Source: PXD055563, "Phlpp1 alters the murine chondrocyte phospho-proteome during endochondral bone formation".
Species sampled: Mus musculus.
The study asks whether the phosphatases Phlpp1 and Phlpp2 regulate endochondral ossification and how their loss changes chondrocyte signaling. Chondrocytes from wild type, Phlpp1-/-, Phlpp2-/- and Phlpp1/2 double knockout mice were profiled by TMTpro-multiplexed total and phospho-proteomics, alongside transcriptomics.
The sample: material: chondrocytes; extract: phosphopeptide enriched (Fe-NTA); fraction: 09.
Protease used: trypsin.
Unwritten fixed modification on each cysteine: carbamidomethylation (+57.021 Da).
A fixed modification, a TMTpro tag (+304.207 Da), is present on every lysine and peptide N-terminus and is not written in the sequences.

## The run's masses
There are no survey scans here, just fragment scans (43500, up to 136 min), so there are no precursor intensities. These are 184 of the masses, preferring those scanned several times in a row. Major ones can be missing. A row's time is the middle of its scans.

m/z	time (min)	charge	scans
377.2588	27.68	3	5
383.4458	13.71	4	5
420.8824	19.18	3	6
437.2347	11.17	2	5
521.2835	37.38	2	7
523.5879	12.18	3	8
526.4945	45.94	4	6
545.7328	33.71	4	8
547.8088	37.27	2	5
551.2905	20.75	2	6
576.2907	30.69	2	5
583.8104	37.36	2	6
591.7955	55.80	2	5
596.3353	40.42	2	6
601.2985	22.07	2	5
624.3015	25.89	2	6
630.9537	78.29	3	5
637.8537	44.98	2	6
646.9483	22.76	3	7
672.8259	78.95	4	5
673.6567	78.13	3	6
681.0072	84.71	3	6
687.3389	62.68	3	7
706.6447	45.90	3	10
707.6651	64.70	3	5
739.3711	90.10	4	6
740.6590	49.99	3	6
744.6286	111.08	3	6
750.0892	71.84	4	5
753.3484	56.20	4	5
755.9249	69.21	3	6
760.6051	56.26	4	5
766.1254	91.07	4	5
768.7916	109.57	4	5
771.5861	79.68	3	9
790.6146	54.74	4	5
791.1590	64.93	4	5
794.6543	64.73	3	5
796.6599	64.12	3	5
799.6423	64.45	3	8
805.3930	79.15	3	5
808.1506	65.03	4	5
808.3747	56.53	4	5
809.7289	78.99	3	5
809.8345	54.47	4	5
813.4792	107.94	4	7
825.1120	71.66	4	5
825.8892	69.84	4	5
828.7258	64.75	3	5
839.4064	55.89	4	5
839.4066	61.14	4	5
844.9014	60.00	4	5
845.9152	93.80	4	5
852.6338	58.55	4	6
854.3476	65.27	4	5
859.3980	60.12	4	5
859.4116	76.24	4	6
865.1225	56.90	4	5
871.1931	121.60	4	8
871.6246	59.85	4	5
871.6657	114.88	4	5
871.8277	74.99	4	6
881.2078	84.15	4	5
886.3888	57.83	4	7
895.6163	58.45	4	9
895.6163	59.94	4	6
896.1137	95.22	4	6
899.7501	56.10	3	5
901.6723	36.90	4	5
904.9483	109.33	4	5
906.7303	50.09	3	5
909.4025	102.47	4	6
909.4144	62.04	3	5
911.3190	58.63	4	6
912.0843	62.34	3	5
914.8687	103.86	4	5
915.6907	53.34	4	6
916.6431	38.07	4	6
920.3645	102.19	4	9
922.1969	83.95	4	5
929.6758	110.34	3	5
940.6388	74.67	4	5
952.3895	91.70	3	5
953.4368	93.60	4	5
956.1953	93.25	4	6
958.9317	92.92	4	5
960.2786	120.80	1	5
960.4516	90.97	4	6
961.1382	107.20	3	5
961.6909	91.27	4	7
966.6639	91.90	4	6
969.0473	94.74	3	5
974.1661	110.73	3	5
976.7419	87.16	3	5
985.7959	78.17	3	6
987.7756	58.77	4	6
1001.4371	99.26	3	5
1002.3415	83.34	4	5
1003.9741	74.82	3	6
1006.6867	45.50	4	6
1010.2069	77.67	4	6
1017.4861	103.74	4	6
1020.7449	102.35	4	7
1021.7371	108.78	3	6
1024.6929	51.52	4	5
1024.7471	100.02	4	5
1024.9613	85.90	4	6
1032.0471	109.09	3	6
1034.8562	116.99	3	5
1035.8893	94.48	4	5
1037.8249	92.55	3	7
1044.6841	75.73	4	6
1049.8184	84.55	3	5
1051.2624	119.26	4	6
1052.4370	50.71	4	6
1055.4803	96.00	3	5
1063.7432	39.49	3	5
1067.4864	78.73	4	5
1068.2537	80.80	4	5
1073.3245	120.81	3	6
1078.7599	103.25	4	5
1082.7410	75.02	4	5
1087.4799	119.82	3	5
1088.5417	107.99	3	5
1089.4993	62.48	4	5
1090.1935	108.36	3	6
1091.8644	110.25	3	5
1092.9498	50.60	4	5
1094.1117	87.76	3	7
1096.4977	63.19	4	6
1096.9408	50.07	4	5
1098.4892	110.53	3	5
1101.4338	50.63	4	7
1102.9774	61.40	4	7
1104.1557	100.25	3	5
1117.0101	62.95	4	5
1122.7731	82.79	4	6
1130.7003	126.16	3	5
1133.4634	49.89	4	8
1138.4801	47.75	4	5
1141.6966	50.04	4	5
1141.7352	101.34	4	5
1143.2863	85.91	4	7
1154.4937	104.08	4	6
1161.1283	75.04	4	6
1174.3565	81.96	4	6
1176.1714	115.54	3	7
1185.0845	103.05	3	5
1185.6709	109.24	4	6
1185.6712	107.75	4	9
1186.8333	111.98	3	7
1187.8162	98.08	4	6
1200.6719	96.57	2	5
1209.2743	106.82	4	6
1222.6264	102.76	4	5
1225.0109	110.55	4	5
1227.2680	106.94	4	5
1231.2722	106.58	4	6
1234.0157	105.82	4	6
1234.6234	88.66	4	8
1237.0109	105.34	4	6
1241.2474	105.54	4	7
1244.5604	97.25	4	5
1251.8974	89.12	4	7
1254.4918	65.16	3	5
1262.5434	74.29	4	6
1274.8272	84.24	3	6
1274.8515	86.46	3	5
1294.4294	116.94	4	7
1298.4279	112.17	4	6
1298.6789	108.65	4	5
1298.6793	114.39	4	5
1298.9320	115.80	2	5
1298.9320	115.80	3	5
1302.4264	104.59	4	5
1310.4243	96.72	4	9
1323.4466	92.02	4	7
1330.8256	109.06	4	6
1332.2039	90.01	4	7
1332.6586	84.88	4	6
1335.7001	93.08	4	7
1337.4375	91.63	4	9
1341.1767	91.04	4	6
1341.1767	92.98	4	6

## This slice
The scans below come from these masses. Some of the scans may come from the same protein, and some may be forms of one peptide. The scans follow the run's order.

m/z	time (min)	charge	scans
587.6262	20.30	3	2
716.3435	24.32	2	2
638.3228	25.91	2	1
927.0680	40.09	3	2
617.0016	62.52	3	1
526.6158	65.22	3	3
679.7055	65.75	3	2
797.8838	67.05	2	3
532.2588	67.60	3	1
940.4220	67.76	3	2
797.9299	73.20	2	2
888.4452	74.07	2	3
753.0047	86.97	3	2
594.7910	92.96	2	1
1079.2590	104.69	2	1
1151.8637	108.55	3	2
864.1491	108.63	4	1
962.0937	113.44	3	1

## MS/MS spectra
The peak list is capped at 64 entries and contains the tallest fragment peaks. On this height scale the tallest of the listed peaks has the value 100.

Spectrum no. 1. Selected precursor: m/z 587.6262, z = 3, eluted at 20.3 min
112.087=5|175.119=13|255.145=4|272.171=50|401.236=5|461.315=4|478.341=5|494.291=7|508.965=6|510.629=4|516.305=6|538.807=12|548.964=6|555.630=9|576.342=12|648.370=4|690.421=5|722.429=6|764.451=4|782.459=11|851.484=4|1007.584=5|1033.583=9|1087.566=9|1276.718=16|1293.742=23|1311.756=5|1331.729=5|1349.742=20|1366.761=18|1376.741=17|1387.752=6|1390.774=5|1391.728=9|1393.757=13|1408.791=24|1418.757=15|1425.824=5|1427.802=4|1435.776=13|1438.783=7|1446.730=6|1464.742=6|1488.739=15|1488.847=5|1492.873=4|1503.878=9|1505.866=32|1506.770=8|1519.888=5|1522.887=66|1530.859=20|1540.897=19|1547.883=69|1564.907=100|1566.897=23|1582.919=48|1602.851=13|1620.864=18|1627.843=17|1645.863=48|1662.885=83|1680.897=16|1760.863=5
Peaks accounted for: none made
Sequence: unassigned

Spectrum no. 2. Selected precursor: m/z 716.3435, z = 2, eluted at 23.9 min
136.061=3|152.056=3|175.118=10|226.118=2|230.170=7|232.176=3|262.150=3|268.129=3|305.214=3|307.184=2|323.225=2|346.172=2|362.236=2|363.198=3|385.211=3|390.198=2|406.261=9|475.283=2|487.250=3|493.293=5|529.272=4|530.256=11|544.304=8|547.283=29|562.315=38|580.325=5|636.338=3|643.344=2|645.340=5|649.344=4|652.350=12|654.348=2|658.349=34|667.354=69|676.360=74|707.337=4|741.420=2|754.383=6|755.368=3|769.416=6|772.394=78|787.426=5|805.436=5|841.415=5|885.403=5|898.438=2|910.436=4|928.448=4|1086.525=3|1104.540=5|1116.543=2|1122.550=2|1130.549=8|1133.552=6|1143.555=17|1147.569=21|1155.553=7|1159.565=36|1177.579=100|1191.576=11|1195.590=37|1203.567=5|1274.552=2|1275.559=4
Peaks accounted for:
175.118: y1
262.150: y2
363.198: y3
547.283: y5
772.394: y7
406.261: b1
493.293: b2
885.403: b5
346.172: y3-17
529.272: y5-18
530.256: y5-17
754.383: y7-18
755.368: y7-17
841.415: y8-98
928.448: y9-98
475.283: b2-18
562.315: b3-98
787.426: b5-98
667.354: precursor-98^2
707.337: precursor-18^2
305.214: cleaved tag
Sequence: TSS[+79.9663]PQPSTSR
Chance of being right: 99%
Protein: Activating molecule in BECN1-regulated autophagy protein 1 (Ambra1, A2AH22)

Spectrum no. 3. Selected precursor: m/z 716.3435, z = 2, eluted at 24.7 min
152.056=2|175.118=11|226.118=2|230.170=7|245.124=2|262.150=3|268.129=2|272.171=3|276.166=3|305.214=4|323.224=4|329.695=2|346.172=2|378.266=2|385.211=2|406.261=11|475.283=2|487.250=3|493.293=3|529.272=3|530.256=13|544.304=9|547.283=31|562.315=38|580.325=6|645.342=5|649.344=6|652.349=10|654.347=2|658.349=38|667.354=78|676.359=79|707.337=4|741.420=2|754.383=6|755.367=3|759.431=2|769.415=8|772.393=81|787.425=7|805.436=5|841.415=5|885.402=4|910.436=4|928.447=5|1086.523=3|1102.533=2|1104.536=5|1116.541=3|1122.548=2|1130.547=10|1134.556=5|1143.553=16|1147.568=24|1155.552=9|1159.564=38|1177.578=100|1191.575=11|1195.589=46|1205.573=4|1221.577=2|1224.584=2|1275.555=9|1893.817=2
The same precursor as scan 2. The peaks in common include that scan's b1, b2, b5, y1, y2, y5 and y7.
Peaks accounted for:
175.118: y1
262.150: y2
547.283: y5
772.393: y7
406.261: b1
493.293: b2
885.402: b5
245.124: y2-17
346.172: y3-17
529.272: y5-18
530.256: y5-17
754.383: y7-18
755.367: y7-17
841.415: y8-98
928.447: y9-98
475.283: b2-18
562.315: b3-98
787.425: b5-98
378.266: a1
667.354: precursor-98^2
707.337: precursor-18^2
305.214: cleaved tag
Sequence: TSS[+79.9663]PQPSTSR
Chance of being right: 99%
Protein: Activating molecule in BECN1-regulated autophagy protein 1 (Ambra1, A2AH22)

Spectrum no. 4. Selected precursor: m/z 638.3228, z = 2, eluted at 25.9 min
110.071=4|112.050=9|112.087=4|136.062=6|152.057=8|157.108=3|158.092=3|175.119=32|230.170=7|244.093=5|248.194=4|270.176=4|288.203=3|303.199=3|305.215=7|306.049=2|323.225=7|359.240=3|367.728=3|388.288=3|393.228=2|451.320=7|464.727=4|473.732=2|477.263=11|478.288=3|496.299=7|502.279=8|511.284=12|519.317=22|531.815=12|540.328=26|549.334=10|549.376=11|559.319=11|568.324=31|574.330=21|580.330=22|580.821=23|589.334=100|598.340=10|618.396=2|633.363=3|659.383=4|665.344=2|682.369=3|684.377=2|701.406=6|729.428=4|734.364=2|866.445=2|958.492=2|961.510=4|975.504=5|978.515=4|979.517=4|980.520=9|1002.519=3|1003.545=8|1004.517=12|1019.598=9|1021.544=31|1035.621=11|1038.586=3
Peaks accounted for:
175.119: y1
477.263: b2
665.344: b4
157.108: y1-18
158.092: y1-17
701.406: y6-98
734.364: b5-98
1003.545: b7-98
502.279: b7-98^2
589.334: precursor-98^2
112.087: imm(R-17)
305.215: cleaved tag
Sequence: GDTSS[+79.9663]LRR
Chance of being right: 75%
Alternative assignments: none of these (25%)
Protein: BMP-2-inducible protein kinase (Bmp2k, Q91Z96), if the peptide is right

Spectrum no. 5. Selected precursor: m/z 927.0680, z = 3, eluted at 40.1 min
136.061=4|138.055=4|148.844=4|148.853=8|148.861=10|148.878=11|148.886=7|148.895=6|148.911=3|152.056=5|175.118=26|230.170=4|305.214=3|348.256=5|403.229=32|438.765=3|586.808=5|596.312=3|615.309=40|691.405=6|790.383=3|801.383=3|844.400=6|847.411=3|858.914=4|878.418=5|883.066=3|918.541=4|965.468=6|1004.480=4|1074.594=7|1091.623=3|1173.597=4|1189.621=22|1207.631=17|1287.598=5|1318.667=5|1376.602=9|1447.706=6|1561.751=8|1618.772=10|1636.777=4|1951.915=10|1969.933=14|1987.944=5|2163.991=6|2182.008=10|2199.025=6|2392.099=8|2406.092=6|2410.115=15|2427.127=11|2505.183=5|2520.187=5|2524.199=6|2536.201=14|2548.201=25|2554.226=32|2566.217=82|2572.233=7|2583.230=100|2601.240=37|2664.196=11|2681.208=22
Peaks accounted for:
175.118: y1
403.229: y3
615.309: y5
691.405: b3
918.541: b5
1287.598: b8
965.468: y9-98
1074.594: b7-98
1189.621: b8-98
1318.667: b9-98
1447.706: b10-98
1561.751: b11-98
1618.772: b12-98
305.214: cleaved tag
Sequence: RTEARS[+79.9663]SDEENGPPSS[+79.9663]PDLDR
Chance of being right: 45%
Alternative assignments: RTEARSS[+79.9663]DEENGPPSS[+79.9663]PDLDR (45%)
The site of the modification is ambiguous.
Protein: Proline-rich AKT1 substrate 1 (Akt1s1, Q9D1F4)

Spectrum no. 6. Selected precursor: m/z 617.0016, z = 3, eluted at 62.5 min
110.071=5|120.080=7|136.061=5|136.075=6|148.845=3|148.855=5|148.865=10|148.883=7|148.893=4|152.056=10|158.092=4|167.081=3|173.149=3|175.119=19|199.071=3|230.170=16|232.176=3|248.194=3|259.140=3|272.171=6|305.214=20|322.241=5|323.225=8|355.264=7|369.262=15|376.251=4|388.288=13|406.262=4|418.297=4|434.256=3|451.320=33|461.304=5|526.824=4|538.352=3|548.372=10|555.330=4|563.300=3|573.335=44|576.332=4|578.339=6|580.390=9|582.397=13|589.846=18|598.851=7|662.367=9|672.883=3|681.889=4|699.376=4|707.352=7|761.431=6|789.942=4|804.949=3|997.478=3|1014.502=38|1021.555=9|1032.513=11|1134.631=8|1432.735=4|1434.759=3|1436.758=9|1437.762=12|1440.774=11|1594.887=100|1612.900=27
Peaks accounted for:
175.119: y1
573.335: y5
369.262: b1^2
461.304: b3^2
526.824: b4^2
555.330: b5^2
158.092: y1-17
259.140: y2-17
699.376: y7-98
1014.502: y10-98
589.846: b6-98^2
681.889: b8-98^2
305.214: cleaved tag
Sequence: KPSMGS[+79.9663]PSLTR
Chance of being right: 99%
Protein: Tubby-related protein 4 (Tulp4, Q9JIL5)

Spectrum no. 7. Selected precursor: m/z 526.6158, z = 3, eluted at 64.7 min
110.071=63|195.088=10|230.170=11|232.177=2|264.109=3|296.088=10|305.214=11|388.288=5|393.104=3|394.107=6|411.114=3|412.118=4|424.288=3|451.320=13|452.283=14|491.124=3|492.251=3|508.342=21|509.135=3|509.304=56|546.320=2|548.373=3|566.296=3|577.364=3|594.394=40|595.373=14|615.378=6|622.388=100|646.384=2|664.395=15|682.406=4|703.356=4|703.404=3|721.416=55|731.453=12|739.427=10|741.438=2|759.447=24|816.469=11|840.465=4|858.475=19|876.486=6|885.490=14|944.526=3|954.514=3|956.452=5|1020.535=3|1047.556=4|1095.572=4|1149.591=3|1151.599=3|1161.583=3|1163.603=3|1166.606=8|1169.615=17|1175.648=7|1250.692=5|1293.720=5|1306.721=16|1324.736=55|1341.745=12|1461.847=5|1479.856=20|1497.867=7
Peaks accounted for:
451.320: y1
508.342: y2
595.373: y3
956.452: y6
452.283: b1
509.304: b2
622.388: b3
759.447: b4
816.469: b5
577.364: y3-18
664.395: y4-98
721.416: y5-98
858.475: y6-98
741.438: b4-18
885.490: b6-98
424.288: a1
594.394: a3
731.453: a4
195.088: int HG
110.071: imm(H)
305.214: cleaved tag
Sequence: FGLHGS[+79.9663]SGK
Chance of being right: 98%
Protein: Exocyst complex component 1 (Exoc1, Q5PPR2)

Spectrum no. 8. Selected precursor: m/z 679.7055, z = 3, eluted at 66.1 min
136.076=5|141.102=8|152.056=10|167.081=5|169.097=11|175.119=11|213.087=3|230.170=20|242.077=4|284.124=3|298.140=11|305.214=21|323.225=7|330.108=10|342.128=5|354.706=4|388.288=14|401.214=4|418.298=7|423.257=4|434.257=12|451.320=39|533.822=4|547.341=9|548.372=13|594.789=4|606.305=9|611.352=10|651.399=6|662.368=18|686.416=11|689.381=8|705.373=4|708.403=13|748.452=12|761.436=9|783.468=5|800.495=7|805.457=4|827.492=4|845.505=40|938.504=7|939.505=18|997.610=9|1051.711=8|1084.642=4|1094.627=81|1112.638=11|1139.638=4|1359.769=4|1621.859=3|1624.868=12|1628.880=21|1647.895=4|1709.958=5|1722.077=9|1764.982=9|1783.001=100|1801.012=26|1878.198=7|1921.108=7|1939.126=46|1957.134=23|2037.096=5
Peaks accounted for:
451.320: y1
651.399: y3
748.452: y4
845.505: y5
423.257: y5^2
434.257: b1
547.341: b2
800.495: b4
827.492: y5-18
1139.638: y9-98
783.468: b4-17
1094.627: b8-98
1359.769: b11-98
2037.096: precursor
298.140: int PAE
305.214: cleaved tag
Sequence: ELPRPGAS[+79.9663]PPAEK
Chance of being right: 99%
Protein: GTP cyclohydrolase 1 (Gch1, Q05915)

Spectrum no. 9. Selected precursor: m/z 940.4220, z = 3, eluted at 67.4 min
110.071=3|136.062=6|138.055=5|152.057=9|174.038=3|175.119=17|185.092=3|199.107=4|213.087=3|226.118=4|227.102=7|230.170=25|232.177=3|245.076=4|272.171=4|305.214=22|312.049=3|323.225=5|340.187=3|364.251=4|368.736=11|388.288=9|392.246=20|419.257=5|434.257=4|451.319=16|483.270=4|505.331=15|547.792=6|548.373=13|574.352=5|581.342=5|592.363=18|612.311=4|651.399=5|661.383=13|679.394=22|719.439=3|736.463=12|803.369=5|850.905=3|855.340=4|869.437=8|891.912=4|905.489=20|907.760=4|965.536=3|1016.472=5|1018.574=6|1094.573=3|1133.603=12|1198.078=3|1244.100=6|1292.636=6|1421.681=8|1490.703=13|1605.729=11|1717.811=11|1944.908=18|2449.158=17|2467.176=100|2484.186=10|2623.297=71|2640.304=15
Peaks accounted for:
175.119: y1
736.463: y3
368.736: y3^2
965.536: y5
483.270: y5^2
1094.573: y6
547.792: y6^2
612.311: y7^2
392.246: b1
505.331: b2
592.363: b3
679.394: b4
905.489: b6
1018.574: b7
1133.603: b8
719.439: y3-17
1292.636: y8-98
1421.681: y9-98
574.352: b3-18
661.383: b4-18
364.251: a1
651.399: a4
907.760: precursor-98^3
340.187: int PEL
305.214: cleaved tag
Sequence: SLSSPELDS[+79.9663]ES[+79.9663]EENDKER
Chance of being right: 99%
Protein: Leucine-rich repeats and immunoglobulin-like domains protein 3 (Lrig3, Q6P1C6)

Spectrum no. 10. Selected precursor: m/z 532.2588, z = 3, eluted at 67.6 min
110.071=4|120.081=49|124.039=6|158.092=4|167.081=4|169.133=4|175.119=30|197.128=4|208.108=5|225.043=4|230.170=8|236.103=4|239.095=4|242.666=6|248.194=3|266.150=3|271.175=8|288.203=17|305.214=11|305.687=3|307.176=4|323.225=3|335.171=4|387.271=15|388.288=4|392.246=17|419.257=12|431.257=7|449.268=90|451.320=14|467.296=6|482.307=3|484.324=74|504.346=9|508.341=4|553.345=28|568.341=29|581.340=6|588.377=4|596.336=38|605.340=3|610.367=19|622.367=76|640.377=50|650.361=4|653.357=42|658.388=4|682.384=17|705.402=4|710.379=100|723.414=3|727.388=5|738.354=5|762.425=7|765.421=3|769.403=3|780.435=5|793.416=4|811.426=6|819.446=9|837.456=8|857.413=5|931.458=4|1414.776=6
Peaks accounted for:
175.119: y1
288.203: y2
387.271: y3
484.324: y4
242.666: y4^2
738.354: y6
392.246: b1
449.268: b2
596.336: b3
653.357: b4
710.379: b5
857.413: b6
158.092: y1-17
271.175: y2-17
467.296: y4-17
553.345: y5-98
640.377: y6-98
431.257: b2-18
793.416: b6-64
568.341: a3
682.384: a5
169.133: int PV-28
197.128: int PV
120.081: imm(F)
305.214: cleaved tag
Sequence: SGFGGM[+15.9949]SS[+79.9663]PVIR
Chance of being right: 98%
Protein: Nuclear pore complex protein Nup107 (Nup107, Q8BH74)

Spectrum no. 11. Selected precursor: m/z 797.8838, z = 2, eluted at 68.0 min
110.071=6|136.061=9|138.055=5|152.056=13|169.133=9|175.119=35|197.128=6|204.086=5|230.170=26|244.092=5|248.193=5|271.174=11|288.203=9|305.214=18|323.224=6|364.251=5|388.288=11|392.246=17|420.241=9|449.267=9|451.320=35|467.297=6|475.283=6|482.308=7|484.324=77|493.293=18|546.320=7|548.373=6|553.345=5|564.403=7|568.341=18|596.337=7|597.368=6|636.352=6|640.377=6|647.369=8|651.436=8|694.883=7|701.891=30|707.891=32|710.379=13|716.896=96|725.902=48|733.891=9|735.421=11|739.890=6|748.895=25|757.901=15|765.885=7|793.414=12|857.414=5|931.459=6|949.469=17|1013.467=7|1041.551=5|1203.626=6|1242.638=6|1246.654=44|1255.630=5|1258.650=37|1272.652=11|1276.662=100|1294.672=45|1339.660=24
Same neutral mass as scan 10, in a different charge state and at about the same time. The peaks in common include scan 10's b1, b2, b3, b5, b6, y1, y2 and y4.
Peaks accounted for:
175.119: y1
288.203: y2
484.324: y4
392.246: b1
449.267: b2
596.337: b3
710.379: b5
857.414: b6
271.174: y2-17
467.297: y4-17
553.345: y5-98
640.377: y6-98
793.414: b6-64
1013.467: b8-98
364.251: a1
568.341: a3
748.895: precursor-98^2
765.885: precursor-64^2
305.214: cleaved tag
Sequence: SGFGGM[+15.9949]SS[+79.9663]PVIR
Chance of being right: 95%
Protein: Nuclear pore complex protein Nup107 (Nup107, Q8BH74)

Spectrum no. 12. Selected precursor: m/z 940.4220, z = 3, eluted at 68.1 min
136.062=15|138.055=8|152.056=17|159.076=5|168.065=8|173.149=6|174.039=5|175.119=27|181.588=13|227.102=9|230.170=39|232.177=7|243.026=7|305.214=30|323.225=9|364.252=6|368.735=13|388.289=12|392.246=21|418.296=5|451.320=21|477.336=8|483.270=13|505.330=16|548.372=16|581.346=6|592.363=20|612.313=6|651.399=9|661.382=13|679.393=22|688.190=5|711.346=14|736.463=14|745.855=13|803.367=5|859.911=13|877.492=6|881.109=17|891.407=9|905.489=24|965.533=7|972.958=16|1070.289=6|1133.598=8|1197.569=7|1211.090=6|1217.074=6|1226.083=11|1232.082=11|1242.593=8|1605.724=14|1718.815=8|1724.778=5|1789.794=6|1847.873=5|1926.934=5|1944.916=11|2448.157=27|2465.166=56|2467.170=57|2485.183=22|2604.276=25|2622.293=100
Same precursor as scan 9. The peaks in common include scan 9's b6, b8, y1, y3, y3^2, y5, y5^2 and y7^2.
Peaks accounted for:
175.119: y1
736.463: y3
368.735: y3^2
965.533: y5
483.270: y5^2
612.313: y7^2
392.246: b1
505.330: b2
592.363: b3
679.393: b4
905.489: b6
1133.598: b8
711.346: y9-98^2
661.382: b4-18
364.252: a1
477.336: a2
651.399: a4
877.492: a6
305.214: cleaved tag
Sequence: SLSSPELDS[+79.9663]ES[+79.9663]EENDKER
Chance of being right: 99%
Protein: Leucine-rich repeats and immunoglobulin-like domains protein 3 (Lrig3, Q6P1C6)

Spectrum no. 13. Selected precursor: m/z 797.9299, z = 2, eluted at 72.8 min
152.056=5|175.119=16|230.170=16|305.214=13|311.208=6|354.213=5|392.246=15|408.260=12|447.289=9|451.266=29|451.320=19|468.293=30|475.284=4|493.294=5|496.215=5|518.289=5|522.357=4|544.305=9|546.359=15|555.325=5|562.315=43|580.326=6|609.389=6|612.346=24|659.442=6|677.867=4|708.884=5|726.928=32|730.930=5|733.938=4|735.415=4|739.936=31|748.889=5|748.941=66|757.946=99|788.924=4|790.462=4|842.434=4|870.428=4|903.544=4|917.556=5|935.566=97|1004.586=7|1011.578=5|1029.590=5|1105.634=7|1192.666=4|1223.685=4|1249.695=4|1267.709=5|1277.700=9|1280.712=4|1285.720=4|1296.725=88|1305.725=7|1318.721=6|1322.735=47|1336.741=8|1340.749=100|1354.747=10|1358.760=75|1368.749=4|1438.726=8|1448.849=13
Peaks accounted for:
175.119: y1
468.293: y4
555.325: y5
612.346: y6
935.566: y9
392.246: b1
493.294: b2
870.428: b5
354.213: y3-17
451.266: y4-17
917.556: y9-18
1004.586: y10-98
1105.634: y11-98
475.284: b2-18
562.315: b3-98
1029.590: b8-98
1223.685: b10-98
842.434: a5
748.941: precursor-98^2
788.924: precursor-18^2
305.214: cleaved tag
Sequence: STS[+79.9663]PIIGSPPVR
Chance of being right: 99%
Protein: Protein PAT1 homolog 1 (Patl1, Q3TC46)

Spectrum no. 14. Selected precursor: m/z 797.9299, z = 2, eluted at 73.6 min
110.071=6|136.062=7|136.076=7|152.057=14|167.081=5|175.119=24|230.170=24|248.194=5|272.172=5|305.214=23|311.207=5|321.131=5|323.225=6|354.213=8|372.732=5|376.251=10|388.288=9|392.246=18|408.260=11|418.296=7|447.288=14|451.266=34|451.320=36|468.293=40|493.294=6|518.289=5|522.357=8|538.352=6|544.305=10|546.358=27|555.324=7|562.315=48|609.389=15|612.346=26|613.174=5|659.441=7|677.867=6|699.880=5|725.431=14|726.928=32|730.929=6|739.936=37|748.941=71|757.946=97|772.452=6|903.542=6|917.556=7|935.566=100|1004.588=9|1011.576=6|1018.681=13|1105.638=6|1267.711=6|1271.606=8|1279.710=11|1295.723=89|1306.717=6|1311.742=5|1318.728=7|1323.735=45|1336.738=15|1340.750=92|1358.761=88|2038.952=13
Same precursor as scan 13. Shared peaks include that scan's b1, b2, y1, y4, y5, y6 and y9.
Peaks accounted for:
175.119: y1
468.293: y4
555.324: y5
612.346: y6
725.431: y7
935.566: y9
392.246: b1
493.294: b2
354.213: y3-17
451.266: y4-17
917.556: y9-18
1004.588: y10-98
1105.638: y11-98
562.315: b3-98
772.452: b5-98
748.941: precursor-98^2
305.214: cleaved tag
Sequence: STS[+79.9663]PIIGSPPVR
Chance of being right: 99%
Protein: Protein PAT1 homolog 1 (Patl1, Q3TC46)

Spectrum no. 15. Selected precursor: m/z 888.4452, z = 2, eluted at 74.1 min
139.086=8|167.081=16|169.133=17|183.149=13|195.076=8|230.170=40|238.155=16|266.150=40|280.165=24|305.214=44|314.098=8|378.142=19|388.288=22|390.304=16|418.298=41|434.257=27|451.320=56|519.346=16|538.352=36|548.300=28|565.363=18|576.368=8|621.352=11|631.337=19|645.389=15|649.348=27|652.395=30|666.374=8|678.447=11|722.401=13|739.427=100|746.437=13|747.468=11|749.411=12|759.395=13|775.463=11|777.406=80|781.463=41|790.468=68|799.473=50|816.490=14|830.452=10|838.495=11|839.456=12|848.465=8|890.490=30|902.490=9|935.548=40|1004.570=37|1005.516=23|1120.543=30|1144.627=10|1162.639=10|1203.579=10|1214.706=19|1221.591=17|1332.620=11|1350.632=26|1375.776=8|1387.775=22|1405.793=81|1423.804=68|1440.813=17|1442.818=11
Peaks accounted for:
451.320: y1
565.363: y2
678.447: y3
418.298: b1
519.346: b2
576.368: b3
747.468: y4-98
935.548: y6-98
645.389: b4-98
746.437: b5-98
390.304: a1
839.456: precursor-98^2
305.214: cleaved tag
Sequence: LTGS[+79.9663]TSS[+79.9663]LNK
Chance of being right: 75%
Alternative assignments: LTGS[+79.9663]TS[+79.9663]SLNK (15%)
The site of the modification is ambiguous.
Protein: Exocyst complex component 1 (Exoc1, Q5PPR2)

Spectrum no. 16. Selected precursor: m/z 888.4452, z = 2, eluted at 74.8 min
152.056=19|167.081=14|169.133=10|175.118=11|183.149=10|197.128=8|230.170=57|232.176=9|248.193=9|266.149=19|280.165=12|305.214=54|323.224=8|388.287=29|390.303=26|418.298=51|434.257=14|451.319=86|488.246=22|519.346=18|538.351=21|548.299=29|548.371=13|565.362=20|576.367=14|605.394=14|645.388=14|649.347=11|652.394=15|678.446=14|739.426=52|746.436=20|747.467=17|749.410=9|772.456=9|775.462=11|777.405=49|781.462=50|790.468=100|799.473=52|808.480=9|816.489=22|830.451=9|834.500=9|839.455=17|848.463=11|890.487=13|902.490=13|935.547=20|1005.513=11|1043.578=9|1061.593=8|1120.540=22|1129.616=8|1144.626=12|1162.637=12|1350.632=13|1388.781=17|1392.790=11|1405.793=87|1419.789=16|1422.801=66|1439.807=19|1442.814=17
Peaks accounted for:
451.319: y1
565.362: y2
678.446: y3
418.298: b1
519.346: b2
576.367: b3
747.467: y4-98
834.500: y5-98
935.547: y6-98
645.388: b4-98
746.436: b5-98
390.303: a1
548.371: a3
839.455: precursor-98^2
305.214: cleaved tag
Sequence: LTGS[+79.9663]TSS[+79.9663]LNK
Chance of being right: 90%
Alternative assignments: LTGS[+79.9663]TS[+79.9663]SLNK (5%)
The site of the modification is ambiguous.
Protein: Exocyst complex component 1 (Exoc1, Q5PPR2)

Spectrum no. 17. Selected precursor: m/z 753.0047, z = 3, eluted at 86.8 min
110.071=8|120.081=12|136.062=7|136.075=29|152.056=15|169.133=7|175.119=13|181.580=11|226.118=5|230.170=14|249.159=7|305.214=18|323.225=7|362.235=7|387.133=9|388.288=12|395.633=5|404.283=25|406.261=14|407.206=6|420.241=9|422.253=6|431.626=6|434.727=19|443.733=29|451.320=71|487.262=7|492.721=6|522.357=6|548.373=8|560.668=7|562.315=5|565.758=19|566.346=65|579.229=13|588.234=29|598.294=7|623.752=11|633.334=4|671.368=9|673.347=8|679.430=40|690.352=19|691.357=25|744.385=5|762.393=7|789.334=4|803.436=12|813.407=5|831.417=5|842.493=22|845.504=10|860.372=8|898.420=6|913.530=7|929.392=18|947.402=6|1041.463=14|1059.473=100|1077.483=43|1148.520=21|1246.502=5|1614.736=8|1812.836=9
Peaks accounted for:
451.320: y1
566.346: y2
679.430: y3
842.493: y4
913.530: y5
406.261: b1
789.334: b4
860.372: b5
562.315: b3-98
691.357: b4-98
762.393: b5-98
929.392: b6-98
1246.502: b9-98
136.075: imm(Y)
305.214: cleaved tag
Sequence: TSS[+79.9663]EAS[+79.9663]MDAAYLDK
Chance of being right: 55%
Alternative assignments: TS[+79.9663]SEAS[+79.9663]MDAAYLDK (45%)
The site of the modification is ambiguous.
Protein: ORC ubiquitin ligase 1 (Obi1, Q8K2Y0)

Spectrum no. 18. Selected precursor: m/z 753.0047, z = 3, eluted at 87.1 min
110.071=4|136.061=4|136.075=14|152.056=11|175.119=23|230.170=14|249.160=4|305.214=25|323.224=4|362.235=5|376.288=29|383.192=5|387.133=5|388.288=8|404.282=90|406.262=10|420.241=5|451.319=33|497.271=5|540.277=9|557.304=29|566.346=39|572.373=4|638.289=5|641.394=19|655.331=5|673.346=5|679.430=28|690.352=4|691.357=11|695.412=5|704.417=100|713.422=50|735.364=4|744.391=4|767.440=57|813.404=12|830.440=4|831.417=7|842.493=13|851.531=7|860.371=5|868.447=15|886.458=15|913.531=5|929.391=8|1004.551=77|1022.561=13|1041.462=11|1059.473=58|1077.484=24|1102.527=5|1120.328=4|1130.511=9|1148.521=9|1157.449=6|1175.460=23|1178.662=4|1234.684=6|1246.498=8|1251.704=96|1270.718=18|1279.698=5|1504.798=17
Peaks accounted for:
451.319: y1
566.346: y2
679.430: y3
842.493: y4
913.531: y5
406.262: b1
860.371: b5
691.357: b4-98
929.391: b6-98
1175.460: b8-98
1246.498: b9-98
136.075: imm(Y)
305.214: cleaved tag
Sequence: TSS[+79.9663]EAS[+79.9663]MDAAYLDK
Chance of being right: 60%
Alternative assignments: TS[+79.9663]SEAS[+79.9663]MDAAYLDK (40%)
The site of the modification is ambiguous.
Protein: ORC ubiquitin ligase 1 (Obi1, Q8K2Y0)

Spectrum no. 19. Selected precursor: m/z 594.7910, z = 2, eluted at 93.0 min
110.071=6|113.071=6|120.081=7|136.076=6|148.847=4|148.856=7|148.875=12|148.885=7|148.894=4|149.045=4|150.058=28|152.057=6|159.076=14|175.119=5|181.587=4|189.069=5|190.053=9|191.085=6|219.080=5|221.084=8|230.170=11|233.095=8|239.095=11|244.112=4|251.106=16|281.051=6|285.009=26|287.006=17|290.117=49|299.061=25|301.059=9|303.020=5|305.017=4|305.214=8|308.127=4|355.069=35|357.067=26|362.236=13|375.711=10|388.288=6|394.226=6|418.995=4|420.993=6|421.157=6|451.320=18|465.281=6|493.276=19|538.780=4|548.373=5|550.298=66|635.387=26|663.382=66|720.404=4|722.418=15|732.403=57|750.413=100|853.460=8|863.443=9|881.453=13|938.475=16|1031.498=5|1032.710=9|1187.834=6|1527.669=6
Peaks accounted for:
150.058: y1
251.106: y2
308.127: y3
362.236: b1
493.276: b2
550.298: b3
663.382: b4
750.413: b5
881.453: b6
938.475: b7
233.095: y2-18
290.117: y3-18
421.157: y4-18
732.403: b5-18
863.443: b6-18
465.281: a2
635.387: a4
722.418: a5
853.460: a6
159.076: int GT
189.069: int MG
191.085: int SM-28
219.080: int SM
305.214: cleaved tag
Sequence: GMGLSMGTM
Chance of being right: 99%
Protein: Proteasome subunit beta type-5 (Psmb5, O55234)

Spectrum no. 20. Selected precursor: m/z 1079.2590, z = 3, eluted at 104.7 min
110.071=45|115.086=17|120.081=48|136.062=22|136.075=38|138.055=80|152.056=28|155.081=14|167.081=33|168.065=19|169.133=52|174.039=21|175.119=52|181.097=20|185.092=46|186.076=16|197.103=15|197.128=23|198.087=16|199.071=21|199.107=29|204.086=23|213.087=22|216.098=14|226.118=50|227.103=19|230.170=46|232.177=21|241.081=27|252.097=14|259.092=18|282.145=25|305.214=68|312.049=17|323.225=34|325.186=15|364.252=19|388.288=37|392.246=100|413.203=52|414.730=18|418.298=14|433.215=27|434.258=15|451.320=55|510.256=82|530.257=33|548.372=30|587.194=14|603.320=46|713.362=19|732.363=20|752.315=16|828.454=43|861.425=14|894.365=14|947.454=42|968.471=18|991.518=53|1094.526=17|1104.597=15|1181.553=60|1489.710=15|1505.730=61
Peaks accounted for: none made
Sequence: unidentified

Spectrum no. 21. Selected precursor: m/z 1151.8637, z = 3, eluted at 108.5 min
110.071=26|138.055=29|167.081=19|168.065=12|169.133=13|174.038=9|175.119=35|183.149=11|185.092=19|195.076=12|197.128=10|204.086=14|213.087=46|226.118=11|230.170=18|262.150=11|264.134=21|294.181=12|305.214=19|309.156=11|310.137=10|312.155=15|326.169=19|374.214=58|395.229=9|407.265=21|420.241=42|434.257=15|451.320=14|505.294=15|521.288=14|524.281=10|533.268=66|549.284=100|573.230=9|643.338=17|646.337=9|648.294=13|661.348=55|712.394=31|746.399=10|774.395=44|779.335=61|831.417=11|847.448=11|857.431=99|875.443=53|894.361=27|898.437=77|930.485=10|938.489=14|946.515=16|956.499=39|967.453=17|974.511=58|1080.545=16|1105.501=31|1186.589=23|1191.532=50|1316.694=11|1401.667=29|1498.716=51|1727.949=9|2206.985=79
Peaks accounted for:
175.119: y1
533.268: y4
648.294: y5
779.335: y6
894.361: y7
1191.532: y10
1401.667: y12
1498.716: y13
420.241: b1
549.284: b2
646.337: b3
774.395: b4
875.443: b5
974.511: b6
1186.589: b8
857.431: b5-18
956.499: b6-18
521.288: a2
746.399: a4
847.448: a5
946.515: a6
167.081: int PS-18
169.133: int VP-28
185.092: int PS
197.128: int VP
213.087: int PD
226.118: int PQ
312.155: int VPD
326.169: int PID
395.229: int PPLS
305.214: cleaved tag
Sequence: DEPQTVPDVPSFGDS[+79.9663]PPLSPIDMDTQER
Chance of being right: 80%
Alternative assignments: DEPQTVPDVPS[+79.9663]FGDSPPLSPIDMDTQER (20%)
The site of the modification is ambiguous.
Protein: Transcription factor JunD (Jund, P15066)

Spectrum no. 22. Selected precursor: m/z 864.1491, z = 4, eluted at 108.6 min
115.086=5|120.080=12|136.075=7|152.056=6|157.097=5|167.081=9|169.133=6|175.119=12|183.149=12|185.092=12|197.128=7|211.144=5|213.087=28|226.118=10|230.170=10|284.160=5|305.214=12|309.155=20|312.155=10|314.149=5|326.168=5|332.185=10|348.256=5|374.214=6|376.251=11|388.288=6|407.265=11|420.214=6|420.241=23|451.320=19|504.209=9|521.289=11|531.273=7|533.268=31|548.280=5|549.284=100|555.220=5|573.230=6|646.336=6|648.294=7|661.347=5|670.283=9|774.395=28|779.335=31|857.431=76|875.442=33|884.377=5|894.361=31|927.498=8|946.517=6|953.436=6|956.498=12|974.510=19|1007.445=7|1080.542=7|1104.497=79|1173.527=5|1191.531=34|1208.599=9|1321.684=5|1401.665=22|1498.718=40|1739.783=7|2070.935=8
Peaks accounted for:
175.119: y1
533.268: y4
648.294: y5
779.335: y6
894.361: y7
1007.445: y8
1104.497: y9
1191.531: y10
1401.665: y12
1498.718: y13
420.241: b1
549.284: b2
646.336: b3
774.395: b4
875.442: b5
974.510: b6
1173.527: y10-18
1739.783: y16-98
2070.935: y19-98
531.273: b2-18
857.431: b5-18
956.498: b6-18
521.289: a2
946.517: a6
157.097: int PS-28
167.081: int PS-18
169.133: int VP-28
183.149: int PL-28
185.092: int PS
197.128: int VP
211.144: int PL
213.087: int PD
226.118: int PQ
284.160: int VPS
312.155: int VPD
326.168: int PID
504.209: int PSFGD
120.080: imm(F)
305.214: cleaved tag
Sequence: DEPQTVPDVPSFGDS[+79.9663]PPLSPIDMDTQER
Chance of being right: 80%
Alternative assignments: DEPQTVPDVPS[+79.9663]FGDSPPLSPIDMDTQER (15%)
The site of the modification is ambiguous.
Protein: Transcription factor JunD (Jund, P15066)

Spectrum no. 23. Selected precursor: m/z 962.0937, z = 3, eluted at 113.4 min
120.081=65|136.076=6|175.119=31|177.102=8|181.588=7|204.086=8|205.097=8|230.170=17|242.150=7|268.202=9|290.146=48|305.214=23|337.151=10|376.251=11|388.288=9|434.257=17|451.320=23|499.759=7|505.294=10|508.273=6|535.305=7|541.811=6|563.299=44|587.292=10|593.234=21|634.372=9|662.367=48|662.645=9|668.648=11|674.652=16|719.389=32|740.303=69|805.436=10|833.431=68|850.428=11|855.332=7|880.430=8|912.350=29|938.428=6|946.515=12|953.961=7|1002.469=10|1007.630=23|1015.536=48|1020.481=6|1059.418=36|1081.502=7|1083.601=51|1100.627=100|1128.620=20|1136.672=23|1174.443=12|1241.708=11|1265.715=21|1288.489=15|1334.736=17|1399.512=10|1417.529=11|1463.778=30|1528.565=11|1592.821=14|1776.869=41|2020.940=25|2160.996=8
Peaks accounted for:
175.119: y1
290.146: y2
593.234: y5
740.303: y6
855.332: y7
912.350: y8
1059.418: y9
1174.443: y10
1288.489: y11
1417.529: y12
434.257: b1
563.299: b2
662.367: b3
719.389: b4
833.431: b5
946.515: b6
1399.512: y12-18
1528.565: y13-17
1015.536: b7-98
1128.620: b8-98
1241.708: b9-98
535.305: a2
634.372: a3
805.436: a5
177.102: int FG-28
205.097: int FG
242.150: int LQ
120.081: imm(F)
305.214: cleaved tag
Sequence: EEVGNIS[+79.9663]ILQENDFGDFGMDDR
Chance of being right: 99%
Protein: Double-strand-break repair protein rad21 homolog (Rad21, Q61550)

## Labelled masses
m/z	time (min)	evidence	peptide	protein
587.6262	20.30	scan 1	unknown	-
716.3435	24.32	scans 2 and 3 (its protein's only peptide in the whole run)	TSS[+79.9663]PQPSTSR	Ambra1 (rests on one peptide)
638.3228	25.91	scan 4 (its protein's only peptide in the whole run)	GDTSS[+79.9663]LRR (uncertain)	Bmp2k, if the peptide is right (rests on one peptide)
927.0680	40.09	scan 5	RTEARS[+79.9663]SDEENGPPSS[+79.9663]PDLDR (site uncertain)	Akt1s1
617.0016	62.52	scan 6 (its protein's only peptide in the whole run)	KPSMGS[+79.9663]PSLTR	Tulp4 (rests on one peptide)
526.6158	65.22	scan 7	FGLHGS[+79.9663]SGK	Exoc1
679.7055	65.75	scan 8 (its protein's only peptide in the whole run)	ELPRPGAS[+79.9663]PPAEK	Gch1 (rests on one peptide)
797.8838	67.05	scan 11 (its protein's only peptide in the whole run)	SGFGGM[+15.9949]SS[+79.9663]PVIR	Nup107 (rests on one peptide)
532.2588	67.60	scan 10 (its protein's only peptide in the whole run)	SGFGGM[+15.9949]SS[+79.9663]PVIR	Nup107 (rests on one peptide)
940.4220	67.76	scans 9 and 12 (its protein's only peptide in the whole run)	SLSSPELDS[+79.9663]ES[+79.9663]EENDKER	Lrig3 (rests on one peptide)
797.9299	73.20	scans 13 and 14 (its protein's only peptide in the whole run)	STS[+79.9663]PIIGSPPVR	Patl1 (rests on one peptide)
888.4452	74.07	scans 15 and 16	LTGS[+79.9663]TSS[+79.9663]LNK (site uncertain)	Exoc1
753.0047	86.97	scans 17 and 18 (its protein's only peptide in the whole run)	TSS[+79.9663]EAS[+79.9663]MDAAYLDK (site uncertain)	Obi1 (rests on one peptide)
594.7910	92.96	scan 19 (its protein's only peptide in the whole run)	GMGLSMGTM	Psmb5 (rests on one peptide)
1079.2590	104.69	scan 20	unknown	-
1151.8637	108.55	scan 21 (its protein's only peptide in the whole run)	DEPQTVPDVPSFGDS[+79.9663]PPLSPIDMDTQER (site uncertain)	Jund (rests on one peptide)
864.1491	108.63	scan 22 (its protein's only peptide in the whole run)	DEPQTVPDVPSFGDS[+79.9663]PPLSPIDMDTQER (site uncertain)	Jund (rests on one peptide)
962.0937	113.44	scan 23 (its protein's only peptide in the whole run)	EEVGNIS[+79.9663]ILQENDFGDFGMDDR	Rad21 (rests on one peptide)

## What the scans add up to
- Scans 7, 15 and 16: 2 peptides of Exocyst complex component 1 (Exoc1, Q5PPR2). These scans cover residues 443-461 of its 879 residues.